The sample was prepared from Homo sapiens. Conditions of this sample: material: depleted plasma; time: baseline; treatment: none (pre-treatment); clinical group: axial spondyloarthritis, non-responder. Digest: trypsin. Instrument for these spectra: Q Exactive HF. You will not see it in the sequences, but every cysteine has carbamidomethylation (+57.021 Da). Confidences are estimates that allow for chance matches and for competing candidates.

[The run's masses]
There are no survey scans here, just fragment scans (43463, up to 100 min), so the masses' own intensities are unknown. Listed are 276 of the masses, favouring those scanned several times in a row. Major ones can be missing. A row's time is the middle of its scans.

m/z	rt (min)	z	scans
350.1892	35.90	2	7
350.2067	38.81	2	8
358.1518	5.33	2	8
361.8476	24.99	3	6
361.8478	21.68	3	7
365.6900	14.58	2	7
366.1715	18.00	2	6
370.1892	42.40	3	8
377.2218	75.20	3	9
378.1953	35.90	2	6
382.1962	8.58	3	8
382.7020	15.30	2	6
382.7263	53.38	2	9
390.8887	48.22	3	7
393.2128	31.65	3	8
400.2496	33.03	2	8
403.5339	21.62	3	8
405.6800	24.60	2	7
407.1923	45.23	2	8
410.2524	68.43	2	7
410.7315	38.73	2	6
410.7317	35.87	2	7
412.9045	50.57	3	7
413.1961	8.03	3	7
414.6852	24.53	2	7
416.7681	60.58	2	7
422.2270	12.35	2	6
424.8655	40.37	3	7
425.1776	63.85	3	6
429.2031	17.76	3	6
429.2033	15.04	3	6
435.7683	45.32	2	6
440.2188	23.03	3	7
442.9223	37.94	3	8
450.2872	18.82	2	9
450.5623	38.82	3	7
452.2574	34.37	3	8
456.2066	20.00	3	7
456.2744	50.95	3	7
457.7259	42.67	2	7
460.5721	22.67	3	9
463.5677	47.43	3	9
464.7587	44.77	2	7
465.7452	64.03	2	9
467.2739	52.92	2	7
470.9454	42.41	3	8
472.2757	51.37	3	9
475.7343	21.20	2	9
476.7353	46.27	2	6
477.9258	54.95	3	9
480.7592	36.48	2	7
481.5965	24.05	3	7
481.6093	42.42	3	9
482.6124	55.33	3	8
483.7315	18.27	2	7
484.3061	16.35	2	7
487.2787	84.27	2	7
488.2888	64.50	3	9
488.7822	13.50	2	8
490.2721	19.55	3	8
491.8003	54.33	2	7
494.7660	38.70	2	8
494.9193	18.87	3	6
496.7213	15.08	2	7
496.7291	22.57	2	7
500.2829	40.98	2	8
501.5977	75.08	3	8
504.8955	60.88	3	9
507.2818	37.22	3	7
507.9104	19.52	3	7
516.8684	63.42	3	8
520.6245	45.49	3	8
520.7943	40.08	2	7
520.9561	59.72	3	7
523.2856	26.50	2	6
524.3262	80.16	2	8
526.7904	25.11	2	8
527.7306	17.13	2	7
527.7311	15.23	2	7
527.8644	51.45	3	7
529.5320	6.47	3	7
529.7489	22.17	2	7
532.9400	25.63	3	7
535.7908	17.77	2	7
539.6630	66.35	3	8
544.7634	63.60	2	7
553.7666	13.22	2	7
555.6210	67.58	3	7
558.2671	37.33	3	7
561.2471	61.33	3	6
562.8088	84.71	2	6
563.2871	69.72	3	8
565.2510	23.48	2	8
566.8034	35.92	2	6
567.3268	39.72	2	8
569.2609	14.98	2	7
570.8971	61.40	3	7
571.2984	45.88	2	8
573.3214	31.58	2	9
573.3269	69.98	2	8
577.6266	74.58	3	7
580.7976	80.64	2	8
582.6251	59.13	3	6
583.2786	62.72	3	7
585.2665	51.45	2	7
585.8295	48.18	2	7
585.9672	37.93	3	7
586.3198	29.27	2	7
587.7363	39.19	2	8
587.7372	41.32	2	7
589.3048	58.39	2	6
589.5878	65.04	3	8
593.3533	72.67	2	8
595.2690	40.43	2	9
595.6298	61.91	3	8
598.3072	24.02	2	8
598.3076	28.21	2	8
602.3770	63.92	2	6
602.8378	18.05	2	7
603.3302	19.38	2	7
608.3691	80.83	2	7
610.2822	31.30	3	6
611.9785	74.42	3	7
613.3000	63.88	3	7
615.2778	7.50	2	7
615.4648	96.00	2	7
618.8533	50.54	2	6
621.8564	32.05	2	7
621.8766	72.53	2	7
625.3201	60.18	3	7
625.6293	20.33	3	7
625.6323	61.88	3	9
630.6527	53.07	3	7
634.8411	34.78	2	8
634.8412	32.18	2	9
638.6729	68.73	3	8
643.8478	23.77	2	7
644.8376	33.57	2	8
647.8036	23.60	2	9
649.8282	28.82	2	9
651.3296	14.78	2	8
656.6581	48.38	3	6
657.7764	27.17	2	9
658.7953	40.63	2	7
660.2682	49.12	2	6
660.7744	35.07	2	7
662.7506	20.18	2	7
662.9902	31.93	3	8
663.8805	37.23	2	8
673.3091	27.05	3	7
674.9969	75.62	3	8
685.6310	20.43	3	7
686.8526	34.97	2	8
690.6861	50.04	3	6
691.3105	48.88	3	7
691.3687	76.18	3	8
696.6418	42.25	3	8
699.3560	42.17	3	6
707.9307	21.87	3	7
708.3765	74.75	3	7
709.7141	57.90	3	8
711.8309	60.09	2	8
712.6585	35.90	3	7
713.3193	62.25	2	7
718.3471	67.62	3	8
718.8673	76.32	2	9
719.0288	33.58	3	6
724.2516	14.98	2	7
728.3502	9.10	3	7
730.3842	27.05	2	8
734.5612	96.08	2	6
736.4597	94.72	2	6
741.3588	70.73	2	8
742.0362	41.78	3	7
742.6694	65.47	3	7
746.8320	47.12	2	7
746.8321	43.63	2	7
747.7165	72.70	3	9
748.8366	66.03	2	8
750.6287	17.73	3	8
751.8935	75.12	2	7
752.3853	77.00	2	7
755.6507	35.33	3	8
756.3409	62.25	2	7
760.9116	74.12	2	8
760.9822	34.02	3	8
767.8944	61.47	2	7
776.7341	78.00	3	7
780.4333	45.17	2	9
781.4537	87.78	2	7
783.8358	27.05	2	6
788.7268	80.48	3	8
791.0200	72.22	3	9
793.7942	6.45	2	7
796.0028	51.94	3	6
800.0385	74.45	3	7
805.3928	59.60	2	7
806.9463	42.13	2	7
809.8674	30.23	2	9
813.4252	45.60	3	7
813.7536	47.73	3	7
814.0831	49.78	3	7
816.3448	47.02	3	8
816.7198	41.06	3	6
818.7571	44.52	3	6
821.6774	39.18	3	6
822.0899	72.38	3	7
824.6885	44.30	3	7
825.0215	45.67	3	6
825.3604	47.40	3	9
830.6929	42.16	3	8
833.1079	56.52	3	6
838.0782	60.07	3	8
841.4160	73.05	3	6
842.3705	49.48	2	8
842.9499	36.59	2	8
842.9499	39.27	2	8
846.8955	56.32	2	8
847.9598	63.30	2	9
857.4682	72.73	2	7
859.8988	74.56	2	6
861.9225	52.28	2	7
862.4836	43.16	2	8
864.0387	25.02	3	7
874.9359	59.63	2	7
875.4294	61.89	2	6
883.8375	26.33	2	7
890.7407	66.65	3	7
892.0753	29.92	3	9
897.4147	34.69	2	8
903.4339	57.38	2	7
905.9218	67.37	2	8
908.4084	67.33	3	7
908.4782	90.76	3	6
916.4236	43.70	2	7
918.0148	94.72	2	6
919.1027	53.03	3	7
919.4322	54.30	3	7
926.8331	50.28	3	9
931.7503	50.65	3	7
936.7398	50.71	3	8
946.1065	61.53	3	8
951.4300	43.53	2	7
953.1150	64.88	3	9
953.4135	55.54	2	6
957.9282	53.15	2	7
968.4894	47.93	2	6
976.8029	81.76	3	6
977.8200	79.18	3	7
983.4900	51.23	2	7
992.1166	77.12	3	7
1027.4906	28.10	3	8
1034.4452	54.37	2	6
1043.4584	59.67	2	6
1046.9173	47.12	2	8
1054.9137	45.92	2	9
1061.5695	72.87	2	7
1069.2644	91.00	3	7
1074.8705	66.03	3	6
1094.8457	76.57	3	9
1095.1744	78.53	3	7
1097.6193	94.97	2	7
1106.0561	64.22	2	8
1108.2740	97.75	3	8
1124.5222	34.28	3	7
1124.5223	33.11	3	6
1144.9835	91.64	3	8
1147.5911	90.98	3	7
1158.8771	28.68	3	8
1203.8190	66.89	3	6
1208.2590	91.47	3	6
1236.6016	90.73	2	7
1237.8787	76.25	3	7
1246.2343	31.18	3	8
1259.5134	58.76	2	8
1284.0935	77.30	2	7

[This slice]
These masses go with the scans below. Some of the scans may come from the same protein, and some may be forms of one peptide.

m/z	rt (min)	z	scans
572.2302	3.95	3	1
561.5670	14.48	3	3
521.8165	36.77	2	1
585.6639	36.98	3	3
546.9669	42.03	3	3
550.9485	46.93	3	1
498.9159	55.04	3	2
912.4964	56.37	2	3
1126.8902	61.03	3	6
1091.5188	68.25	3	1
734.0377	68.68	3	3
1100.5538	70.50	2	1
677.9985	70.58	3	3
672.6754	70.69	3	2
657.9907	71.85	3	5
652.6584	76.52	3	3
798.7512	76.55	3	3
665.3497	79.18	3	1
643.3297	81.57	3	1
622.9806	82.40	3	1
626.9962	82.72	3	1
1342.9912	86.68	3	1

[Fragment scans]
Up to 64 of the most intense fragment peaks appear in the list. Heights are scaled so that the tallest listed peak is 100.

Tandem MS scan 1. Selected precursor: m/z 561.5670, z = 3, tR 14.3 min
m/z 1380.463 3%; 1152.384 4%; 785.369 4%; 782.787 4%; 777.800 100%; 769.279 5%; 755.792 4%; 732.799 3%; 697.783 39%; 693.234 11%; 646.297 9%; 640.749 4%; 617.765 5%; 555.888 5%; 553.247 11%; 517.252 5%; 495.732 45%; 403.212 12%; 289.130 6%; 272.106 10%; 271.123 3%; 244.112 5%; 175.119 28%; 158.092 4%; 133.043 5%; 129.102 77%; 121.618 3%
Ions assigned: {"133.043": "imm(C(cam))", "158.092": "y1-NH3", "175.119": "y1", "271.123": "b2-H2O", "272.106": "b2-NH3", "289.130": "b2", "403.212": "y3", "495.732": "y8++", "517.252": "y4", "553.247": "y9++", "555.888": "precursor-NH3+++", "617.765": "y10++", "640.749": "b10++", "646.297": "y5", "693.234": "b5", "697.783": "y11++", "769.279": "y12-NH3++", "777.800": "y12++", "785.369": "y6-NH3"}
ID: KCCEDGMRENPMR
ID confidence: 99%
From: Complement C3 (C3, P01024)

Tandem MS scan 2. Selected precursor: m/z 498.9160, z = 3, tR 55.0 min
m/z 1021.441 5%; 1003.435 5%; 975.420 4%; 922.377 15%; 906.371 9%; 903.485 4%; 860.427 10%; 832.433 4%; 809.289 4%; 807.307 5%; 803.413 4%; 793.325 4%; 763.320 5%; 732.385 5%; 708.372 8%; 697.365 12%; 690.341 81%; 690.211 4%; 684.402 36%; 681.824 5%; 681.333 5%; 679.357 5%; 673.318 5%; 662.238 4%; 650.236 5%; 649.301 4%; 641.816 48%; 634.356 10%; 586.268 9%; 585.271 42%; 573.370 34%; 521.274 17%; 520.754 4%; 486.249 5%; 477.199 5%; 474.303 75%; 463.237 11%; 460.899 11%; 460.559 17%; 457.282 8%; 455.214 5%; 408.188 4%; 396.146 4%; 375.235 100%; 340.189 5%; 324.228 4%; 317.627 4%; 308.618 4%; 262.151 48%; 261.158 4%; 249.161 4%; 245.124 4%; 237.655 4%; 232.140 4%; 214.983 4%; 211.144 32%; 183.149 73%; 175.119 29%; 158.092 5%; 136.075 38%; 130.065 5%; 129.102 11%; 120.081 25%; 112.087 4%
Ions assigned: {"112.087": "imm(R-NH3)", "158.092": "y1-NH3", "175.119": "y1", "183.149": "a2", "211.144": "b2", "237.655": "y4++", "245.124": "y2-NH3", "262.151": "y2", "324.228": "b3", "375.235": "y3", "457.282": "y4-NH3", "474.303": "y4", "573.370": "y5", "586.268": "y11++", "684.402": "y6-H2O", "793.325": "b8", "903.485": "y9", "922.377": "b9", "1003.435": "b10-H2O", "1021.441": "b10"}
ID: IPIEDGSGEVVLSR + an aluminium ion in place of three protons (+23.958 Da) (site open)
ID confidence: 90%
From: Complement C3 (C3, P01024)

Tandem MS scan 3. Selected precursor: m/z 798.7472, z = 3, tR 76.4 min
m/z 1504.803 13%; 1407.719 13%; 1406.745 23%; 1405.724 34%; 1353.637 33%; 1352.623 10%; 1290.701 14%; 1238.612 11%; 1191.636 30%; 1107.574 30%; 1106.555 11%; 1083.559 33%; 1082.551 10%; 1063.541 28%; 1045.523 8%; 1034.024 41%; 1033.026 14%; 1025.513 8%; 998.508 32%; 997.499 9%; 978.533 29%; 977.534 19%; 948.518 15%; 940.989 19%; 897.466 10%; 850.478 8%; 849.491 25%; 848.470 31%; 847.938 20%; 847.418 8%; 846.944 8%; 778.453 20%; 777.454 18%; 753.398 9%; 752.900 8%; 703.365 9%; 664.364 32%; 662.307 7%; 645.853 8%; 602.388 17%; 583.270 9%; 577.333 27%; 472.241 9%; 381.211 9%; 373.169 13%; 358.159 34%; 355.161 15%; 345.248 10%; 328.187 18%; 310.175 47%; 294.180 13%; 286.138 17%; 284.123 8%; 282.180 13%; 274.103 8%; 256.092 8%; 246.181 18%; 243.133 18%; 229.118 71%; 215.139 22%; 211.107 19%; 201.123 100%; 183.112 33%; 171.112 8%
Ions assigned: {"171.112": "int VA", "201.123": "a2", "211.107": "b2-H2O", "229.118": "b2", "246.181": "y2", "256.092": "int ADS-H2O", "274.103": "int ADS", "286.138": "int VAD", "310.175": "b3-H2O", "328.187": "b3", "345.248": "y3", "373.169": "int VADS", "381.211": "b4-H2O", "583.270": "b6-H2O", "602.388": "y6", "645.853": "y12++", "703.365": "y13++", "752.900": "y14++", "753.398": "y14++ isotope", "847.938": "y15++", "897.466": "y16++", "940.989": "y17++", "948.518": "y9", "998.508": "y18++", "1034.024": "y19++", "1045.523": "y10-H2O", "1063.541": "y10", "1083.559": "y20++", "1191.636": "y11", "1290.701": "y12", "1405.724": "y13", "1504.803": "y14"}
ID: EVVADSVW[Trp->Kynurenin]VDVKDSCVGSLVVK
ID confidence: 90%
From: Complement C3 (C3, P01024)

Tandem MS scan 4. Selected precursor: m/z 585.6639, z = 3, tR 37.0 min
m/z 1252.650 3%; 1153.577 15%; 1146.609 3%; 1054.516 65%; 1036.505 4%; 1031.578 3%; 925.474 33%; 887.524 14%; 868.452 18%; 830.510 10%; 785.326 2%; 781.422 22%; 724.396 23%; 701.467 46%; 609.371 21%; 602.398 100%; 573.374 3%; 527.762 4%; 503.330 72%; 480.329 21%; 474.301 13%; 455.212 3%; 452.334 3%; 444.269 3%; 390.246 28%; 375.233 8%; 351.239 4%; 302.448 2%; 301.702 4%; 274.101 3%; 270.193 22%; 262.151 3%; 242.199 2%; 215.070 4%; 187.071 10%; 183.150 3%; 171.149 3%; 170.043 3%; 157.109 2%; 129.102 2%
Ions assigned: {"129.102": "y1-H2O", "187.071": "int GE", "242.199": "a2", "270.193": "b2", "274.101": "int SGE", "301.702": "y5++", "351.239": "y6++", "390.246": "y3", "444.269": "y8++", "452.334": "a4", "455.212": "int PIED", "480.329": "b4", "503.330": "y4", "527.762": "b10++", "602.398": "y5", "609.371": "b5", "701.467": "y6", "724.396": "b6", "781.422": "b7", "830.510": "y7", "868.452": "b8", "887.524": "y8", "925.474": "b9", "1031.578": "y10", "1036.505": "b10-H2O", "1054.516": "b10", "1146.609": "y11", "1153.577": "b11", "1252.650": "b12"}
ID: RIPIEDGSGEVVLSRK
ID confidence: 99%
From: Complement C3 (C3, P01024)

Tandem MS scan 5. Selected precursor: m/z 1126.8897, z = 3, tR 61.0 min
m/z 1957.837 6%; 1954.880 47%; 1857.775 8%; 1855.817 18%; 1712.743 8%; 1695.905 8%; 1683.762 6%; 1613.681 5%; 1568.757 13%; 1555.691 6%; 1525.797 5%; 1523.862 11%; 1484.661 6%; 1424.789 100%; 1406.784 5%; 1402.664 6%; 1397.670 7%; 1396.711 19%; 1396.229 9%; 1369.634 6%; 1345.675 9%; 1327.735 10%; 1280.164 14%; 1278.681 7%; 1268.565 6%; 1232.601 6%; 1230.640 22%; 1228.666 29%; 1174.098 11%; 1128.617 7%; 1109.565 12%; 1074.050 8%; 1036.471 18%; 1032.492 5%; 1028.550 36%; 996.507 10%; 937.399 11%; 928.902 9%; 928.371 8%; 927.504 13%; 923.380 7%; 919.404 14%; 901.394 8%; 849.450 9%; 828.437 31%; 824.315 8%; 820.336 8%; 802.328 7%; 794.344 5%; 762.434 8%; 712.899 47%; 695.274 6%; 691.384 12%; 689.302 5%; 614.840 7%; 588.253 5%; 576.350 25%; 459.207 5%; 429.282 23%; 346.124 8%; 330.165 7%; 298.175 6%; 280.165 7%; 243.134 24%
Ions assigned: {"243.134": "b2", "280.165": "y5-NH3++", "298.175": "int PVT", "330.165": "b3", "346.124": "int ESE", "429.282": "y4", "459.207": "b4", "576.350": "y5", "588.253": "b5", "614.840": "y11++", "689.302": "b6", "691.384": "y6", "712.899": "y13++", "762.434": "y14++", "802.328": "b7-H2O", "820.336": "b7", "828.437": "y7", "901.394": "b8-H2O", "919.404": "b8", "927.504": "y8", "996.507": "y19-H2O++", "1028.550": "y9", "1032.492": "b9", "1074.050": "y20++", "1109.565": "y21++", "1174.098": "y22++", "1228.666": "y11", "1230.640": "y23++", "1280.164": "y24++", "1327.735": "y12", "1345.675": "y25++", "1369.634": "b12", "1396.229": "y26++", "1406.784": "y13-H2O", "1424.789": "y13", "1484.661": "b13", "1523.862": "y14", "1555.691": "b14", "1568.757": "y29++", "1683.762": "b15", "1695.905": "y16", "1855.817": "b17", "1954.880": "b18"}
ID: LESEETMVLEAHDAQGDVPVTVTVHDFPGKK
ID confidence: 99%
From: Complement C3 (C3, P01024)

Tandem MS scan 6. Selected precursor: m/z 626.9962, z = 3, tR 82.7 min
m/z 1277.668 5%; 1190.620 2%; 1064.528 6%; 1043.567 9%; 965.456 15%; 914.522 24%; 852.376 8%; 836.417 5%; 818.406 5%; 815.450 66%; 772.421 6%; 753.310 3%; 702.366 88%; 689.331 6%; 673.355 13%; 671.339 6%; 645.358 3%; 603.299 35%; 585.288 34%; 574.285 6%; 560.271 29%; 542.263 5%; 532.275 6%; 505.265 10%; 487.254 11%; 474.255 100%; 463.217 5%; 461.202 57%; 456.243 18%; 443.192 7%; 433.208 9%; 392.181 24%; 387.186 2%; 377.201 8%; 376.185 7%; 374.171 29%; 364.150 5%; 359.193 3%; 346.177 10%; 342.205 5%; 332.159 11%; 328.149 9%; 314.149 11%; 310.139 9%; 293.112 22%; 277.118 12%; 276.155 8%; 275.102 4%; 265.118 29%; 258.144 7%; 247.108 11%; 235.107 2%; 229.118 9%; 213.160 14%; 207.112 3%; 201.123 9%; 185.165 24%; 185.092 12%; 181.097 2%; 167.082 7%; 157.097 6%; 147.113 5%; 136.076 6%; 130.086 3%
Ions assigned: {"130.086": "y1-NH3", "136.076": "imm(Y)", "147.113": "y1", "157.097": "int PS-CO", "167.082": "int PS-H2O", "185.092": "int PS", "185.165": "int VL-CO", "207.112": "int SF-CO", "213.160": "int VL", "229.118": "y4-NH3++", "235.107": "int SF", "258.144": "y2-H2O", "265.118": "a2", "275.102": "b2-H2O", "276.155": "y2", "277.118": "int FE", "293.112": "b2", "310.139": "int EPT-H2O", "314.149": "int PSF-H2O", "328.149": "int EPT", "332.159": "int PSF", "342.205": "int EVI", "359.193": "y3-H2O", "364.150": "int SFE", "374.171": "b3-H2O", "376.185": "int FEV", "377.201": "y3", "392.181": "b3", "456.243": "y4-H2O", "461.202": "int PSFE", "463.217": "int SFEV", "474.255": "y4", "487.254": "b4-H2O", "505.265": "b4", "560.271": "int PSFEV", "585.288": "y5-H2O", "603.299": "y5", "671.339": "b6-H2O", "673.355": "int PSFEVI", "702.366": "y6", "815.450": "y7", "818.406": "b7-H2O", "836.417": "b7", "914.522": "y8", "965.456": "b8", "1043.567": "y9", "1064.528": "b9", "1190.620": "y10", "1277.668": "y11"}
ID: EYVLPSFEVIVEPTEK
ID confidence: 99%
From: Complement C3 (C3, P01024)

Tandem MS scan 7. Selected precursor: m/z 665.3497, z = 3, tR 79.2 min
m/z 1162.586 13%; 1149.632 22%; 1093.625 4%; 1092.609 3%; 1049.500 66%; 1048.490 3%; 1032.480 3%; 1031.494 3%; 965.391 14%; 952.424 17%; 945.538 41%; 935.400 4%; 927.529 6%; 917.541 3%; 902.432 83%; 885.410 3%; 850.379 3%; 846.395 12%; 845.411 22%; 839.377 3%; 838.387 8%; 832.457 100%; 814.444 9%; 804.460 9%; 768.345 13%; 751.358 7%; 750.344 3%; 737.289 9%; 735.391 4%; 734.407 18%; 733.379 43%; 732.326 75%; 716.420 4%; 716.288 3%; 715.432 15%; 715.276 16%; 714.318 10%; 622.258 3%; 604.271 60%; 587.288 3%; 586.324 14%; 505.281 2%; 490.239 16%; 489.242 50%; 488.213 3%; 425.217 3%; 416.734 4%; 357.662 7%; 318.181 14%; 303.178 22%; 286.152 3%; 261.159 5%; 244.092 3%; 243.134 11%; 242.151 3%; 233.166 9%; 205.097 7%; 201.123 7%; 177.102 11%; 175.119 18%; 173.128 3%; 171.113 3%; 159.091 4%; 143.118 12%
Ions assigned: {"143.118": "int GI-CO", "171.113": "int GI", "175.119": "y1", "177.102": "int FG-CO", "205.097": "int FG", "233.166": "int IF-CO", "242.151": "int IQ", "244.092": "int QD", "261.159": "int IF", "286.152": "y2-NH3", "303.178": "y2", "318.181": "int AFV", "357.662": "y6-H2O++", "416.734": "b8++", "489.242": "y4", "586.324": "b6", "604.271": "y5", "714.318": "y6-H2O", "732.326": "y6", "804.460": "a8", "814.444": "b8-H2O", "832.457": "b8", "845.411": "y7", "885.410": "y8-NH3", "902.432": "y8", "917.541": "a9", "927.529": "b9-H2O", "945.538": "b9", "1031.494": "y9-H2O", "1032.480": "y9-NH3", "1049.500": "y9", "1092.609": "b10", "1149.632": "b11", "1162.586": "y10"}
ID: KVEGTAFVIFGIQDGEQR
ID confidence: 99%
From: Complement C3 (C3, P01024)

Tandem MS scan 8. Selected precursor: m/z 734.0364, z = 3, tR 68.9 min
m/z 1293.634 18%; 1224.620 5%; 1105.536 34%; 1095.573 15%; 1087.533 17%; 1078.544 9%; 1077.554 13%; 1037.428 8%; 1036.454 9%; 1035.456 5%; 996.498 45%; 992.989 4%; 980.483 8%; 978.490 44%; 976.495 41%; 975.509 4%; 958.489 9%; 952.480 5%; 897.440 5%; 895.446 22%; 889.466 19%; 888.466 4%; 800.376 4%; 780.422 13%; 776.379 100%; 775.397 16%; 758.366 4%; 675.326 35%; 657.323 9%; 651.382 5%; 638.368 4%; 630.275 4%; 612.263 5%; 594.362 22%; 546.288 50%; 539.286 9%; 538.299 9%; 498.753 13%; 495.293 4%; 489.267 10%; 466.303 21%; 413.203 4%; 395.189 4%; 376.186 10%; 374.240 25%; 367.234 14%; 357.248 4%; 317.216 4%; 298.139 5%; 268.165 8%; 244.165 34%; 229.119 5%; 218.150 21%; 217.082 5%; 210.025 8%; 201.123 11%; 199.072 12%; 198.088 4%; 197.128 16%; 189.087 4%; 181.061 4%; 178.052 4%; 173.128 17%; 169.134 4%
Ions assigned: {"169.134": "a2", "189.087": "int DT-CO", "197.128": "b2", "199.072": "int DT-H2O", "201.123": "y2-NH3", "217.082": "int DT", "218.150": "y2", "229.119": "int VQ[Deamidated]", "268.165": "int PVA", "317.216": "y3", "367.234": "b4", "374.240": "y4", "466.303": "b5", "489.267": "y5", "495.293": "int PVAVQ", "546.288": "y6", "594.362": "b6", "651.382": "b7", "657.323": "y7-H2O", "675.326": "y7", "758.366": "y8-H2O", "776.379": "y8", "780.422": "b8", "889.466": "y9", "895.446": "b9", "958.489": "y10-H2O", "976.495": "y10", "978.490": "b10-H2O", "996.498": "b10", "1077.554": "b11-H2O", "1078.544": "b11-NH3", "1087.533": "y11-H2O", "1095.573": "b11", "1105.536": "y11", "1224.620": "b12", "1293.634": "b13-H2O"}
ID: VPVAVQGEDTVQ[Deamidated]SLTQ[Deamidated]GDGVAK
ID confidence: 90%
Other candidates: PVVAVQGEDTVQ[Deamidated]SLTQ[Deamidated]GDGVAK 5%
From: Complement C3 (C3, P01024)

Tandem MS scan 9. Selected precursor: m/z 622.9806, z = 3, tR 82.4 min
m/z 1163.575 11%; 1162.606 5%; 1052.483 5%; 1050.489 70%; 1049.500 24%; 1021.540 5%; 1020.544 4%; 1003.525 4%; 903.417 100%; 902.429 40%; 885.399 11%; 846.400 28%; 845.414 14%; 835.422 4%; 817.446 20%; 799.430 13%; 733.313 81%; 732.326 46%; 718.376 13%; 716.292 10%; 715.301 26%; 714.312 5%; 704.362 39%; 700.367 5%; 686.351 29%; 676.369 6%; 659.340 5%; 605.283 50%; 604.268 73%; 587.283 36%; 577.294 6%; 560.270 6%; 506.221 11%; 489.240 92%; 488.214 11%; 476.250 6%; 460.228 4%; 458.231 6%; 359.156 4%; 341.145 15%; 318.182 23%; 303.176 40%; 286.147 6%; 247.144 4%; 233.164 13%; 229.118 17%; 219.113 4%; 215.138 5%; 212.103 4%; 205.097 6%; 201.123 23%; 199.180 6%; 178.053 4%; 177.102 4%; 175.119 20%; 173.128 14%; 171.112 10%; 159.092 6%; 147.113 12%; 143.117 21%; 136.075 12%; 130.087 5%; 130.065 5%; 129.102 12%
Compared with scan 7, the neutral mass is about 127.11 Da lighter. Recurring here: scan 7's y1, y2, y4 and y5.
Ions assigned: {"143.117": "int GI-CO", "171.112": "int GI", "175.119": "y1", "177.102": "int FG-CO", "201.123": "a2", "205.097": "int FG", "219.113": "int AF", "229.118": "b2", "247.144": "int FV", "286.147": "y2-NH3", "303.176": "y2", "318.182": "int AFV", "359.156": "int EGTA", "458.231": "b5", "489.240": "y4", "577.294": "a6", "587.283": "b6-H2O", "604.268": "y5", "605.283": "b6", "676.369": "a7", "686.351": "b7-H2O", "704.362": "b7", "715.301": "y6-H2O", "716.292": "y6-NH3", "733.313": "y6", "799.430": "b8-H2O", "817.446": "b8", "846.400": "y7", "885.399": "y8-H2O", "903.417": "y8", "1003.525": "b10-H2O", "1021.540": "b10", "1050.489": "y9", "1163.575": "y10"}
ID: VEGTAFVIFGIQ[Deamidated]DGEQR
ID confidence: 85%
Other candidates: VEGTAFVIFGIQDGEQR selected as M+1 10%
From: Complement C3 (C3, P01024)

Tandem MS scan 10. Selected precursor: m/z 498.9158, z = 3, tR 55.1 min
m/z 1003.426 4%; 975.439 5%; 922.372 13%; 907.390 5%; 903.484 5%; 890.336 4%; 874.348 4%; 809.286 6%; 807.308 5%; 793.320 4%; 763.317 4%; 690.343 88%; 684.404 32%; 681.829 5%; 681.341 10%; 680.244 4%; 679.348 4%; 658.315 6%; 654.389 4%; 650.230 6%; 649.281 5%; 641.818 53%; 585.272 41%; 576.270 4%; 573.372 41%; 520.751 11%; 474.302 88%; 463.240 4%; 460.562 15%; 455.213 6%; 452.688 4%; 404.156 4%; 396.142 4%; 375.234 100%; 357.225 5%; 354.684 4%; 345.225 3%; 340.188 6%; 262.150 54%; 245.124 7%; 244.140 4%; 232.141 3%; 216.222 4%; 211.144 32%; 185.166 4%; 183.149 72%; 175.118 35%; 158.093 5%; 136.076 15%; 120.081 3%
Same precursor as scan 2 and at about the same time. Recurring here: that scan's b2, b9, y1, y2, y3, y4, y5 and y9.
Ions assigned: {"158.093": "y1-NH3", "175.118": "y1", "183.149": "a2", "211.144": "b2", "244.140": "y2-H2O", "245.124": "y2-NH3", "262.150": "y2", "357.225": "y3-H2O", "375.234": "y3", "474.302": "y4", "573.372": "y5", "649.281": "b6", "684.404": "y6-H2O", "903.484": "y9", "922.372": "b9", "1003.426": "b10-H2O"}
ID: IPIEDGSGEVVLSR, carrying an aluminium ion in place of three protons (+23.958 Da) at an undetermined site
ID confidence: 90%
From: Complement C3 (C3, P01024)

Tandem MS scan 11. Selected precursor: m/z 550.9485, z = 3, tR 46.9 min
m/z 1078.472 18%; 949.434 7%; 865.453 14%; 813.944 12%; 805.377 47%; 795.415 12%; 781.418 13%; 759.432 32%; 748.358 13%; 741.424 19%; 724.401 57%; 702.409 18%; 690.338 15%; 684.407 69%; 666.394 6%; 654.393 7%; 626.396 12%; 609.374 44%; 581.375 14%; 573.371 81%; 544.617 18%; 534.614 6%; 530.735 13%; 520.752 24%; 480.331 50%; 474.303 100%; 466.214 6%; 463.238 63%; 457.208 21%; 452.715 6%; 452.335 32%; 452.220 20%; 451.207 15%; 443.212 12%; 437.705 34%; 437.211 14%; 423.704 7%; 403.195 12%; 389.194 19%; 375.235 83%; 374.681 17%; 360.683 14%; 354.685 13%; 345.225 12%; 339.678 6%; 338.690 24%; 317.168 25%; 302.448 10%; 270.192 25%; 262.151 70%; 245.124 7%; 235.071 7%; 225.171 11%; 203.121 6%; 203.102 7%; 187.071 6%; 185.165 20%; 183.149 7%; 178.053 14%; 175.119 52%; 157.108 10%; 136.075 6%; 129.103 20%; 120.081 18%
Compared with scan 2, the neutral mass is about 156.10 Da heavier. The peaks in common include scan 2's y1, y2, y3, y4 and y5. Shifted by that mass: scan 2's b3 to 480.331 (b4 here), b8 to 949.434 (b9 here), b9 to 1078.472 (b10 here).
Ions assigned: {"157.108": "y1-H2O", "175.119": "y1", "187.071": "int GE", "245.124": "y2-NH3", "262.151": "y2", "270.192": "b2", "374.681": "b6++", "375.235": "y3", "403.195": "b7++", "437.705": "b8-H2O++", "452.335": "a4", "466.214": "b9-H2O++", "474.303": "y4", "480.331": "b4", "530.735": "b10-H2O++", "573.371": "y5", "581.375": "a5", "609.374": "b5", "684.407": "y6-H2O", "702.409": "y6", "741.424": "y7-H2O", "748.358": "b6", "759.432": "y7", "805.377": "b7", "949.434": "b9", "1078.472": "b10"}
ID: RIPIEDGSGEVVLSR, carrying an aluminium ion in place of three protons (+23.958 Da) at an undetermined site
ID confidence: 90%
From: Complement C3 (C3, P01024)

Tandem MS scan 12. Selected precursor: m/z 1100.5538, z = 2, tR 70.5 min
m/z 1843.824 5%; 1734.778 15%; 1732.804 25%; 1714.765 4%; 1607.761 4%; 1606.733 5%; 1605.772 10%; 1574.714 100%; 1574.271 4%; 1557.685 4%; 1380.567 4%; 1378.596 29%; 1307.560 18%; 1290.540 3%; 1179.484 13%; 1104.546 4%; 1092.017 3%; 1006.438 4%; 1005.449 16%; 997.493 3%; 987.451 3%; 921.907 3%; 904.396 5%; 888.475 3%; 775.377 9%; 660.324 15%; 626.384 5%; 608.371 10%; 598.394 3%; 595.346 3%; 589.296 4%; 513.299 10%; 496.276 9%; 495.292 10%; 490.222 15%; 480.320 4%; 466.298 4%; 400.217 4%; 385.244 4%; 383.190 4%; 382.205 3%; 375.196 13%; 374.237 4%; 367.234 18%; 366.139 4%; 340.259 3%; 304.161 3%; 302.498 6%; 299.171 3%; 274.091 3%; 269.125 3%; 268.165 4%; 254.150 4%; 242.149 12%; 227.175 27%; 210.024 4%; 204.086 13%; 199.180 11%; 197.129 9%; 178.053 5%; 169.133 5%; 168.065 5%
The same neutral mass as scan 8, in a different charge state, but 2 min later. A modification may sit on another residue here, which would move the fragments between the two sites. Recurring here: scan 8's b2, b4, b5 and y4.
Ions assigned: {"169.133": "a2", "197.129": "b2", "367.234": "b4", "374.237": "y4", "466.298": "b5", "595.346": "b6", "888.475": "y9", "997.493": "b10", "1104.546": "y11", "1605.772": "y16", "1734.778": "y17"}
ID: VPVAVQ[Deamidated]GEDTVQ[Deamidated]SLTQGDGVAK
ID confidence: 85%
From: Complement C3 (C3, P01024)

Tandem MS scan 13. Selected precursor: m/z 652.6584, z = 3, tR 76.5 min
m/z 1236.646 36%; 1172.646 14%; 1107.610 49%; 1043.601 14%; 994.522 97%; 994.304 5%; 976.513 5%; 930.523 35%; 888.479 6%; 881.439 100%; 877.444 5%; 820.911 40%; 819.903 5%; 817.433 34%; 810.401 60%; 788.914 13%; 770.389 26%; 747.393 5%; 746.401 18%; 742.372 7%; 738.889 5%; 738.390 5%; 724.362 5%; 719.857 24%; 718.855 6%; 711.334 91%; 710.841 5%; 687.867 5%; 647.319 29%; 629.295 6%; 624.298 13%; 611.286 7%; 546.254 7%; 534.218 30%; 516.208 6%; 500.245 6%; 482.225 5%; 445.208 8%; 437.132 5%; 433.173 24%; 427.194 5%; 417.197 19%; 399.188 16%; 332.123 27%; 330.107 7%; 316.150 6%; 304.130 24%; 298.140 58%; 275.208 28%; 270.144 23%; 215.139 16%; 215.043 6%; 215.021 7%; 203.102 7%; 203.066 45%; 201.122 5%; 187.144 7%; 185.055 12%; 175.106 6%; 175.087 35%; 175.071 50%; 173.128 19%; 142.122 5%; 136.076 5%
Ions assigned: {"173.128": "int SI-CO", "175.071": "a2", "175.106": "int TT-CO", "185.055": "b2-H2O", "187.144": "int IT-CO", "201.122": "int SI", "203.066": "b2", "203.102": "int TT", "215.139": "int IT", "275.208": "y2", "298.140": "b3-H2O", "304.130": "int TW[Oxidation]", "316.150": "b3", "332.123": "int W[Oxidation]E", "399.188": "b4-H2O", "417.197": "b4", "427.194": "int W[Oxidation]EI-H2O", "433.173": "int TW[Oxidation]E", "437.132": "int SM[Oxidation]SD", "445.208": "int W[Oxidation]EI", "534.218": "int TTW[Oxidation]E", "546.254": "int TW[Oxidation]EI", "624.298": "y5", "711.334": "y6", "738.390": "y13-CH4SO++", "738.889": "y13-CH4SO++ isotope", "746.401": "y7-CH4SO", "770.389": "y13++", "788.914": "y14-CH4SO++", "810.401": "y7", "820.911": "y14++", "881.439": "y8", "930.523": "y9-CH4SO", "976.513": "y9-H2O", "994.522": "y9", "1043.601": "y10-CH4SO", "1107.610": "y10", "1172.646": "y11-CH4SO", "1236.646": "y11"}
ID: DSITTW[Oxidation]EILAVSM[Oxidation]SDKK
ID confidence: 75%
From: Complement C3 (C3, P01024), if the peptide is right

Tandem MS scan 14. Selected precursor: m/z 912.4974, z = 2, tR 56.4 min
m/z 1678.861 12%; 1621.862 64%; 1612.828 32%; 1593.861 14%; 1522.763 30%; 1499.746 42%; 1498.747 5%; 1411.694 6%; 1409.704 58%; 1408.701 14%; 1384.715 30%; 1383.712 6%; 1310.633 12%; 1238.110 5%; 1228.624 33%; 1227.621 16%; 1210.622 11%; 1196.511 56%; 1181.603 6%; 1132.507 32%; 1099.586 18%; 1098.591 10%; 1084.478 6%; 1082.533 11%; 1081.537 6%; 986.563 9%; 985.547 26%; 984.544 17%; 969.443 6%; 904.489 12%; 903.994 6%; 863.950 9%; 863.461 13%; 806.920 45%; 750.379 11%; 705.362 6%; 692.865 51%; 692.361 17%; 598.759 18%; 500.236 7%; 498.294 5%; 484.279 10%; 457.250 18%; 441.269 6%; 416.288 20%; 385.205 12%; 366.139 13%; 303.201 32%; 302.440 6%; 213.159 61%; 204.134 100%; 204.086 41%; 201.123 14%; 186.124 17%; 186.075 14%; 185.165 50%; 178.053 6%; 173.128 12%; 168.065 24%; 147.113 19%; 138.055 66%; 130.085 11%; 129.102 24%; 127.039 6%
Ions assigned: {"129.102": "y1-H2O", "130.085": "y1-NH3", "147.113": "y1", "185.165": "a2", "186.124": "y2-H2O", "204.134": "y2", "213.159": "b2", "303.201": "y3", "385.205": "int LDGV", "416.288": "y4", "441.269": "b4", "498.294": "b5", "692.361": "y13++", "984.544": "y9", "1098.591": "y10", "1227.621": "y11", "1383.712": "y13", "1408.701": "b13", "1498.747": "y14"}
ID: VLLDGVQ[Deamidated]NPRAEDLVGK
ID confidence: 60%
Other candidates: VLLDGVQN[Deamidated]PRAEDLVGK 40%
From: Complement C3 (C3, P01024)

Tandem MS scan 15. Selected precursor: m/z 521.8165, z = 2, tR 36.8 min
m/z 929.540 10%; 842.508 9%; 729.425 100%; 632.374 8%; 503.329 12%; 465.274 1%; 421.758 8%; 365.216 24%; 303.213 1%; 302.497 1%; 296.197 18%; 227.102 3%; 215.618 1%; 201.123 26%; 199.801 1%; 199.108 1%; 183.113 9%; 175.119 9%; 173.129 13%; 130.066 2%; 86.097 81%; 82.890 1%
Ions assigned: {"86.097": "imm(L/I)", "173.129": "a2", "175.119": "y1", "183.113": "b2-H2O", "199.108": "int PE-CO", "201.123": "b2", "227.102": "int PE", "296.197": "b3-H2O", "303.213": "y2", "365.216": "y6++", "421.758": "y7++", "465.274": "y8++", "503.329": "y4", "632.374": "y5", "729.425": "y6", "842.508": "y7", "929.540": "y8"}
ID: ISLPESLKR
ID confidence: 99%
From: Complement C3 (C3, P01024)

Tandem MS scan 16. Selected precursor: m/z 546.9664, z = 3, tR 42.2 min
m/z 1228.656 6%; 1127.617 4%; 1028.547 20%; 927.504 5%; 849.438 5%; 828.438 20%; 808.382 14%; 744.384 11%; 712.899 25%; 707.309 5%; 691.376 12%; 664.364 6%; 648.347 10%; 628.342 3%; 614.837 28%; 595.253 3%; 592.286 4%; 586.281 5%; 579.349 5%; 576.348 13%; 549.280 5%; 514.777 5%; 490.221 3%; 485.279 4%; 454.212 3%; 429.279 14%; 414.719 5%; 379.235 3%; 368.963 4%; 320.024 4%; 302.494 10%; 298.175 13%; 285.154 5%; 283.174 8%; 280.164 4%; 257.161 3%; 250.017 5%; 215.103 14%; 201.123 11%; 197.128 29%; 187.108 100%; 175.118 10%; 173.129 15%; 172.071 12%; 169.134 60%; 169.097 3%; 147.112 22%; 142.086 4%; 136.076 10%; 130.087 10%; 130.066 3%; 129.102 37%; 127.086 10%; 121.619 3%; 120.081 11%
Relative to scan 5, this peptide measures about 1739.77 Da lighter. Recurring here: scan 5's y5, y6, y7, y8, y9, y11, y11++ and y13++. Shifted by that mass: scan 5's b18 to 215.103 (b2 here).
Ions assigned: {"120.081": "imm(F)", "129.102": "y1-H2O", "130.087": "y1-NH3", "147.112": "y1", "169.134": "int VP-CO", "173.129": "int VT-CO", "187.108": "a2", "197.128": "int VP", "201.123": "int VT", "215.103": "b2", "280.164": "y5-NH3++", "283.174": "int PGK", "298.175": "int PVT", "414.719": "y7++", "429.279": "y4", "514.777": "y9++", "576.348": "y5", "614.837": "y11++", "664.364": "y12++", "691.376": "y6", "712.899": "y13++", "828.438": "y7", "927.504": "y8", "1028.547": "y9", "1127.617": "y10", "1228.656": "y11"}
ID: DVPVTVTVHDFPGKK
ID confidence: 99%
From: Complement C3 (C3, P01024)

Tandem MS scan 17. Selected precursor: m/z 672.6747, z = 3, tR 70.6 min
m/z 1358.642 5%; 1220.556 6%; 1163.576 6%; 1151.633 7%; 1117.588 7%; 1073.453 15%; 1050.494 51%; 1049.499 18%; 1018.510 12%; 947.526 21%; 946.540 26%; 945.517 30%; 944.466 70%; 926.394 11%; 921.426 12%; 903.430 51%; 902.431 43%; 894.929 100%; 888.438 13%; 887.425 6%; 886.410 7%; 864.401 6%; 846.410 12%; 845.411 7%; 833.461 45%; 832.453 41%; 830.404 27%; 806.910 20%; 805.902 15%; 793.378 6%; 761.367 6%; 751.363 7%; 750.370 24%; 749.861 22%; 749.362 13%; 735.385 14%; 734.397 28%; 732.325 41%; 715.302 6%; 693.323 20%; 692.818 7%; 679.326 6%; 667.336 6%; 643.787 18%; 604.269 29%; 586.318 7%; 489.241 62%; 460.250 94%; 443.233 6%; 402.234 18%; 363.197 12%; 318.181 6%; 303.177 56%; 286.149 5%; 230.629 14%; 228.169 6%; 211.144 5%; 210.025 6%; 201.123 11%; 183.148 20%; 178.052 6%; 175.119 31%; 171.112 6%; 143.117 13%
Ions assigned: no assignments
ID: no confident match

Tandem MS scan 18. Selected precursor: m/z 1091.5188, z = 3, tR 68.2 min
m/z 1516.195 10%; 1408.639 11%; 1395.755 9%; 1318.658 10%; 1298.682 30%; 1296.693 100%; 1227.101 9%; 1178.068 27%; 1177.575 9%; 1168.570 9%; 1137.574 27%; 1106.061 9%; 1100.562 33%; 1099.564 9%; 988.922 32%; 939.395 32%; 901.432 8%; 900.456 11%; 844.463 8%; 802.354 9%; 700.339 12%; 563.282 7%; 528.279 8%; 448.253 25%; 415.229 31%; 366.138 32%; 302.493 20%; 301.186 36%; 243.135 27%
Ions assigned: {"243.135": "b2", "301.186": "y3", "448.253": "y4", "563.282": "y5", "700.339": "y6", "900.456": "y8", "939.395": "b17++", "988.922": "b18++", "1100.562": "y10", "1168.570": "y22-H2O++", "1177.575": "y22++", "1227.101": "y23++", "1296.693": "y12", "1395.755": "y13"}
ID: LESEETMVLEAHDAQGDVPVTVTVHDFPGK plus a sodium ion in place of a proton (+21.982 Da), site not determined
ID confidence: 40%
From: Complement C3 (C3, P01024), if the peptide is right

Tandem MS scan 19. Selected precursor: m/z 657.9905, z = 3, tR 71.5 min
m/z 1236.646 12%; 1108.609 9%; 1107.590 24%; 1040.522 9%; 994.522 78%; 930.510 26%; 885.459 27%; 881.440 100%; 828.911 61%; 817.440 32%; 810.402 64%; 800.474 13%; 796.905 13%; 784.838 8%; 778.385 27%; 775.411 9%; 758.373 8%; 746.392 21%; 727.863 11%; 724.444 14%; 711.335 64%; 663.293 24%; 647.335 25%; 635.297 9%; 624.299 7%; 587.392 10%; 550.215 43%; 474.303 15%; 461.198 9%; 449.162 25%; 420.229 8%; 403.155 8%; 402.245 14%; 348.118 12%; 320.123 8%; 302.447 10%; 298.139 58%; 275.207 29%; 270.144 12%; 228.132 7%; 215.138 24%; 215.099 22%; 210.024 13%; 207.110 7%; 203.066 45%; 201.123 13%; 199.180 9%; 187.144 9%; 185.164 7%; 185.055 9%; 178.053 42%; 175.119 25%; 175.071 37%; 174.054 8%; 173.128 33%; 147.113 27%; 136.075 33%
Ions assigned: {"147.113": "y1", "173.128": "int SI-CO", "175.071": "a2", "185.055": "b2-H2O", "187.144": "int IT-CO", "201.123": "int SI", "203.066": "b2", "215.138": "int IT", "275.207": "y2", "298.139": "b3-H2O", "320.123": "int TW[Dioxidation]", "348.118": "int W[Dioxidation]E", "550.215": "int TTW[Dioxidation]E", "624.299": "y5", "647.335": "y6-CH4SO", "711.335": "y6", "727.863": "y12++", "746.392": "y13-CH4SO++", "778.385": "y13++", "796.905": "y14-CH4SO++", "810.402": "y7", "817.440": "y8-CH4SO", "828.911": "y14++", "881.440": "y8", "885.459": "y15++", "994.522": "y9", "1236.646": "y11"}
ID: DSITTW[Dioxidation]EILAVSM[Oxidation]SDKK
ID confidence: 90%
From: Complement C3 (C3, P01024)

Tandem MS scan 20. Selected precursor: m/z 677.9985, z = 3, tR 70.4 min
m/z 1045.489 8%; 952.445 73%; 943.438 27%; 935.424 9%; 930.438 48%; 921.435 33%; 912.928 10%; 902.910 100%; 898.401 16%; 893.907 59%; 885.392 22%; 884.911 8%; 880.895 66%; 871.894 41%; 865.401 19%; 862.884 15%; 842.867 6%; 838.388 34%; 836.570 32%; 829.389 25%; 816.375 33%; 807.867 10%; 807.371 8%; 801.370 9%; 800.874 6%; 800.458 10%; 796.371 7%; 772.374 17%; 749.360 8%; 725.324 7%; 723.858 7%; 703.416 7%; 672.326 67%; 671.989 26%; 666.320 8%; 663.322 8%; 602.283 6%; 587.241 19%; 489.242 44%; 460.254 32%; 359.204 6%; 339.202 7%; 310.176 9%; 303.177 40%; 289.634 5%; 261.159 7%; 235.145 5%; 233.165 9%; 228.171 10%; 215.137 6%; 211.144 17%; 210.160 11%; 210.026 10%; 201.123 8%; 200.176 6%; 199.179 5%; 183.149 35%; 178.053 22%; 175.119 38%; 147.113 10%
Ions assigned: no assignments
ID: not identified

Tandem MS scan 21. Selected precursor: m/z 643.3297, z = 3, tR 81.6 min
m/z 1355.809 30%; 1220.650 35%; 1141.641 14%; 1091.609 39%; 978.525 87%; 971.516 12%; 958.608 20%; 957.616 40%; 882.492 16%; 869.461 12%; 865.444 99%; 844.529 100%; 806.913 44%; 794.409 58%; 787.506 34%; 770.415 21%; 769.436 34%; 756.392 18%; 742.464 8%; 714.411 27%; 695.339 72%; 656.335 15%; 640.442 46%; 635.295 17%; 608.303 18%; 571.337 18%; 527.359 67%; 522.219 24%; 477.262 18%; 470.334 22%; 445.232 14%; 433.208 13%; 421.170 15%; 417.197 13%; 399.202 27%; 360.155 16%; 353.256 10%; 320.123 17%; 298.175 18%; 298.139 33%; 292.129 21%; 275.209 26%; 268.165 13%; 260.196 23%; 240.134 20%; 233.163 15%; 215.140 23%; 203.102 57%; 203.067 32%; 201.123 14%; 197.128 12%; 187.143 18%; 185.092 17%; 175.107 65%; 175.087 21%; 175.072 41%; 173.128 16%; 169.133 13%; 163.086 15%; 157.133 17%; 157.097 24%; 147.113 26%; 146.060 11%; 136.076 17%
Compared with scan 19, the neutral mass is about 43.98 Da lighter. Recurring here: scan 19's b2, y1 and y2. Shifted by that mass, divided by the ion's charge: that scan's y13++ to 756.392, y14++ to 806.913.
Ions assigned: {"147.113": "y1", "175.072": "a2", "203.067": "b2", "275.209": "y2", "298.139": "b3-H2O", "417.197": "b4", "421.170": "int TW[Trp->Kynurenin]E", "433.208": "int W[Trp->Kynurenin]EI", "477.262": "y4", "522.219": "int TTW[Trp->Kynurenin]E", "608.303": "y5", "695.339": "y6", "756.392": "y13++", "794.409": "y7", "806.913": "y14++", "865.444": "y8", "978.525": "y9", "1091.609": "y10", "1220.650": "y11"}
ID: DSITTW[Trp->Kynurenin]EILAVSMSDKK
ID confidence: 85%
From: Complement C3 (C3, P01024)

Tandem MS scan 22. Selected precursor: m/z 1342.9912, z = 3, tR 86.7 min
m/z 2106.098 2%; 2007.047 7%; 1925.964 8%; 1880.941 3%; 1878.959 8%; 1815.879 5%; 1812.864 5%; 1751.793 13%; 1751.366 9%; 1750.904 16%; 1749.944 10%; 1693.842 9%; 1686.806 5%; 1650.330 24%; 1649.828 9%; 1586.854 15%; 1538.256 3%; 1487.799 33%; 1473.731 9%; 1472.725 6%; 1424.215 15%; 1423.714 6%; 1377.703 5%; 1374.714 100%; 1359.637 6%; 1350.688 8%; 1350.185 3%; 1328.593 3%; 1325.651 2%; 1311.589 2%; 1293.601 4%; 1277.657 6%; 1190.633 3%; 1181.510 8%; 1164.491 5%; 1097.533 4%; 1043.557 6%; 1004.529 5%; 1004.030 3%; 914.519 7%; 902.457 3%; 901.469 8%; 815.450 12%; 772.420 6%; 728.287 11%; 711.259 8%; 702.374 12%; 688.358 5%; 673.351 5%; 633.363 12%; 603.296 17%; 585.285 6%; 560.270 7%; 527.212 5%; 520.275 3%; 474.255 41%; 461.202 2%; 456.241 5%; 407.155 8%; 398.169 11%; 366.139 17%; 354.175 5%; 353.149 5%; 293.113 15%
Relative to scan 6, this peptide measures about 2147.98 Da heavier. Recurring here: that scan's y4, y5, y6, y7, y8, y9, y10 and y11.
Ions assigned: {"293.113": "int YE", "398.169": "b3", "407.155": "int YEN", "456.241": "y4-H2O", "461.202": "int PSFE", "474.255": "y4", "520.275": "int VKEY", "527.212": "b4", "560.270": "int PSFEV", "585.285": "y5-H2O", "603.296": "y5", "673.351": "int PSFEVI", "702.374": "y6", "711.259": "b6-NH3", "728.287": "b6", "815.450": "y7", "914.519": "y8", "1004.030": "y17++", "1004.529": "y17++ isotope", "1043.557": "y9", "1164.491": "b10-NH3", "1181.510": "b10", "1190.633": "y10", "1277.657": "y11", "1328.593": "b11", "1350.185": "y23++", "1374.714": "y12", "1423.714": "y24++", "1424.215": "y24++ isotope", "1487.799": "y13", "1586.854": "y14", "1650.330": "y28++", "1693.842": "y29++", "1749.944": "y15", "1878.959": "y16", "2007.047": "y17"}
ID: AYYENSPQ[Deamidated]QVFSTEFEVKEYVLPSFEVIVEPTEK
ID confidence: 55%
Other candidates: AYYENSPQQ[Deamidated]VFSTEFEVKEYVLPSFEVIVEPTEK 35%
From: Complement C3 (C3, P01024)

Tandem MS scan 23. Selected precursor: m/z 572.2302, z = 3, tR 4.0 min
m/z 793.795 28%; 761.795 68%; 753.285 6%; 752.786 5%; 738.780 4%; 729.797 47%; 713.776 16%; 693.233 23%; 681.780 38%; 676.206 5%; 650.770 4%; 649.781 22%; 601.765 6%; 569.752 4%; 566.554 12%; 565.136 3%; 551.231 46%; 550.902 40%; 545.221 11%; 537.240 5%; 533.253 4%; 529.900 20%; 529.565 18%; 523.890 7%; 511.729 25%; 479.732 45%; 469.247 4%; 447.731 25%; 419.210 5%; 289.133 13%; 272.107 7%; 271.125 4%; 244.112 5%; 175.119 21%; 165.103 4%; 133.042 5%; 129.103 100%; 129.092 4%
Compared with scan 1, this peptide measures about 31.99 Da heavier. Recurring here: that scan's b2, b5 and y1. Shifted by that mass, divided by the ion's charge: scan 1's y8++ to 511.729, y11++ to 713.776, y12++ to 793.795.
Ions assigned: {"133.042": "imm(C(cam))", "175.119": "y1", "271.125": "b2-H2O", "272.107": "b2-NH3", "289.133": "b2", "419.210": "y3", "479.732": "y8-CH4SO++", "511.729": "y8++", "533.253": "y4", "565.136": "int CCED", "566.554": "precursor-NH3+++", "676.206": "b5-NH3", "681.780": "y11-CH4SO++", "693.233": "b5", "713.776": "y11++", "761.795": "y12-CH4SO++", "793.795": "y12++"}
ID: KCCEDGM[Oxidation]RENPM[Oxidation]R
ID confidence: 99%
From: Complement C3 (C3, P01024)

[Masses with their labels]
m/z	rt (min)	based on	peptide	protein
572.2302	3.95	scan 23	KCCEDGM[Oxidation]RENPM[Oxidation]R	C3
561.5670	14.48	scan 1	KCCEDGMRENPMR	C3
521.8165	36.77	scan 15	ISLPESLKR	C3
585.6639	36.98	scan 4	RIPIEDGSGEVVLSRK	C3
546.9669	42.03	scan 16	DVPVTVTVHDFPGKK	C3
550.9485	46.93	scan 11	RIPIEDGSGEVVLSR plus an aluminium ion in place of three protons (+23.958 Da), site not determined	C3
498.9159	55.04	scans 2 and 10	IPIEDGSGEVVLSR and an aluminium ion in place of three protons (+23.958 Da), position not fixed by the fragments	C3
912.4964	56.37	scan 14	VLLDGVQ[Deamidated]NPRAEDLVGK (site uncertain)	C3
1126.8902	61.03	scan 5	LESEETMVLEAHDAQGDVPVTVTVHDFPGKK	C3
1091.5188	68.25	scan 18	LESEETMVLEAHDAQGDVPVTVTVHDFPGK and a sodium ion in place of a proton (+21.982 Da), position not fixed by the fragments (only a guess)	C3, if the peptide is right
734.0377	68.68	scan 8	VPVAVQGEDTVQ[Deamidated]SLTQ[Deamidated]GDGVAK	C3
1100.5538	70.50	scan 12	VPVAVQ[Deamidated]GEDTVQ[Deamidated]SLTQGDGVAK	C3
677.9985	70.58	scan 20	unknown	-
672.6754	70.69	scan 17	unknown	-
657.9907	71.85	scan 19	DSITTW[Dioxidation]EILAVSM[Oxidation]SDKK	C3
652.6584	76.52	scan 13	DSITTW[Oxidation]EILAVSM[Oxidation]SDKK (uncertain)	C3, if the peptide is right
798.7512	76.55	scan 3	EVVADSVW[Trp->Kynurenin]VDVKDSCVGSLVVK	C3
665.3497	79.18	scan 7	KVEGTAFVIFGIQDGEQR	C3
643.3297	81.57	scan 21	DSITTW[Trp->Kynurenin]EILAVSMSDKK	C3
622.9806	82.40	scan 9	VEGTAFVIFGIQ[Deamidated]DGEQR	C3
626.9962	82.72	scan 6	EYVLPSFEVIVEPTEK	C3
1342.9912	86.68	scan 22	AYYENSPQ[Deamidated]QVFSTEFEVKEYVLPSFEVIVEPTEK (site uncertain)	C3

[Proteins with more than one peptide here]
- Scans 1, 2, 3, 4, 5, 6, 7, 8, 9, 10, 11, 12, 14, 15, 16, 19, 21, 22 and 23: 15 peptides of Complement C3 (C3, P01024). These scans cover residues 36-66, 208-241, 264-322, 387-408, 545-566, 692-704 and 797-813 of its 1663 residues. Scans 13 and 18 may belong here too.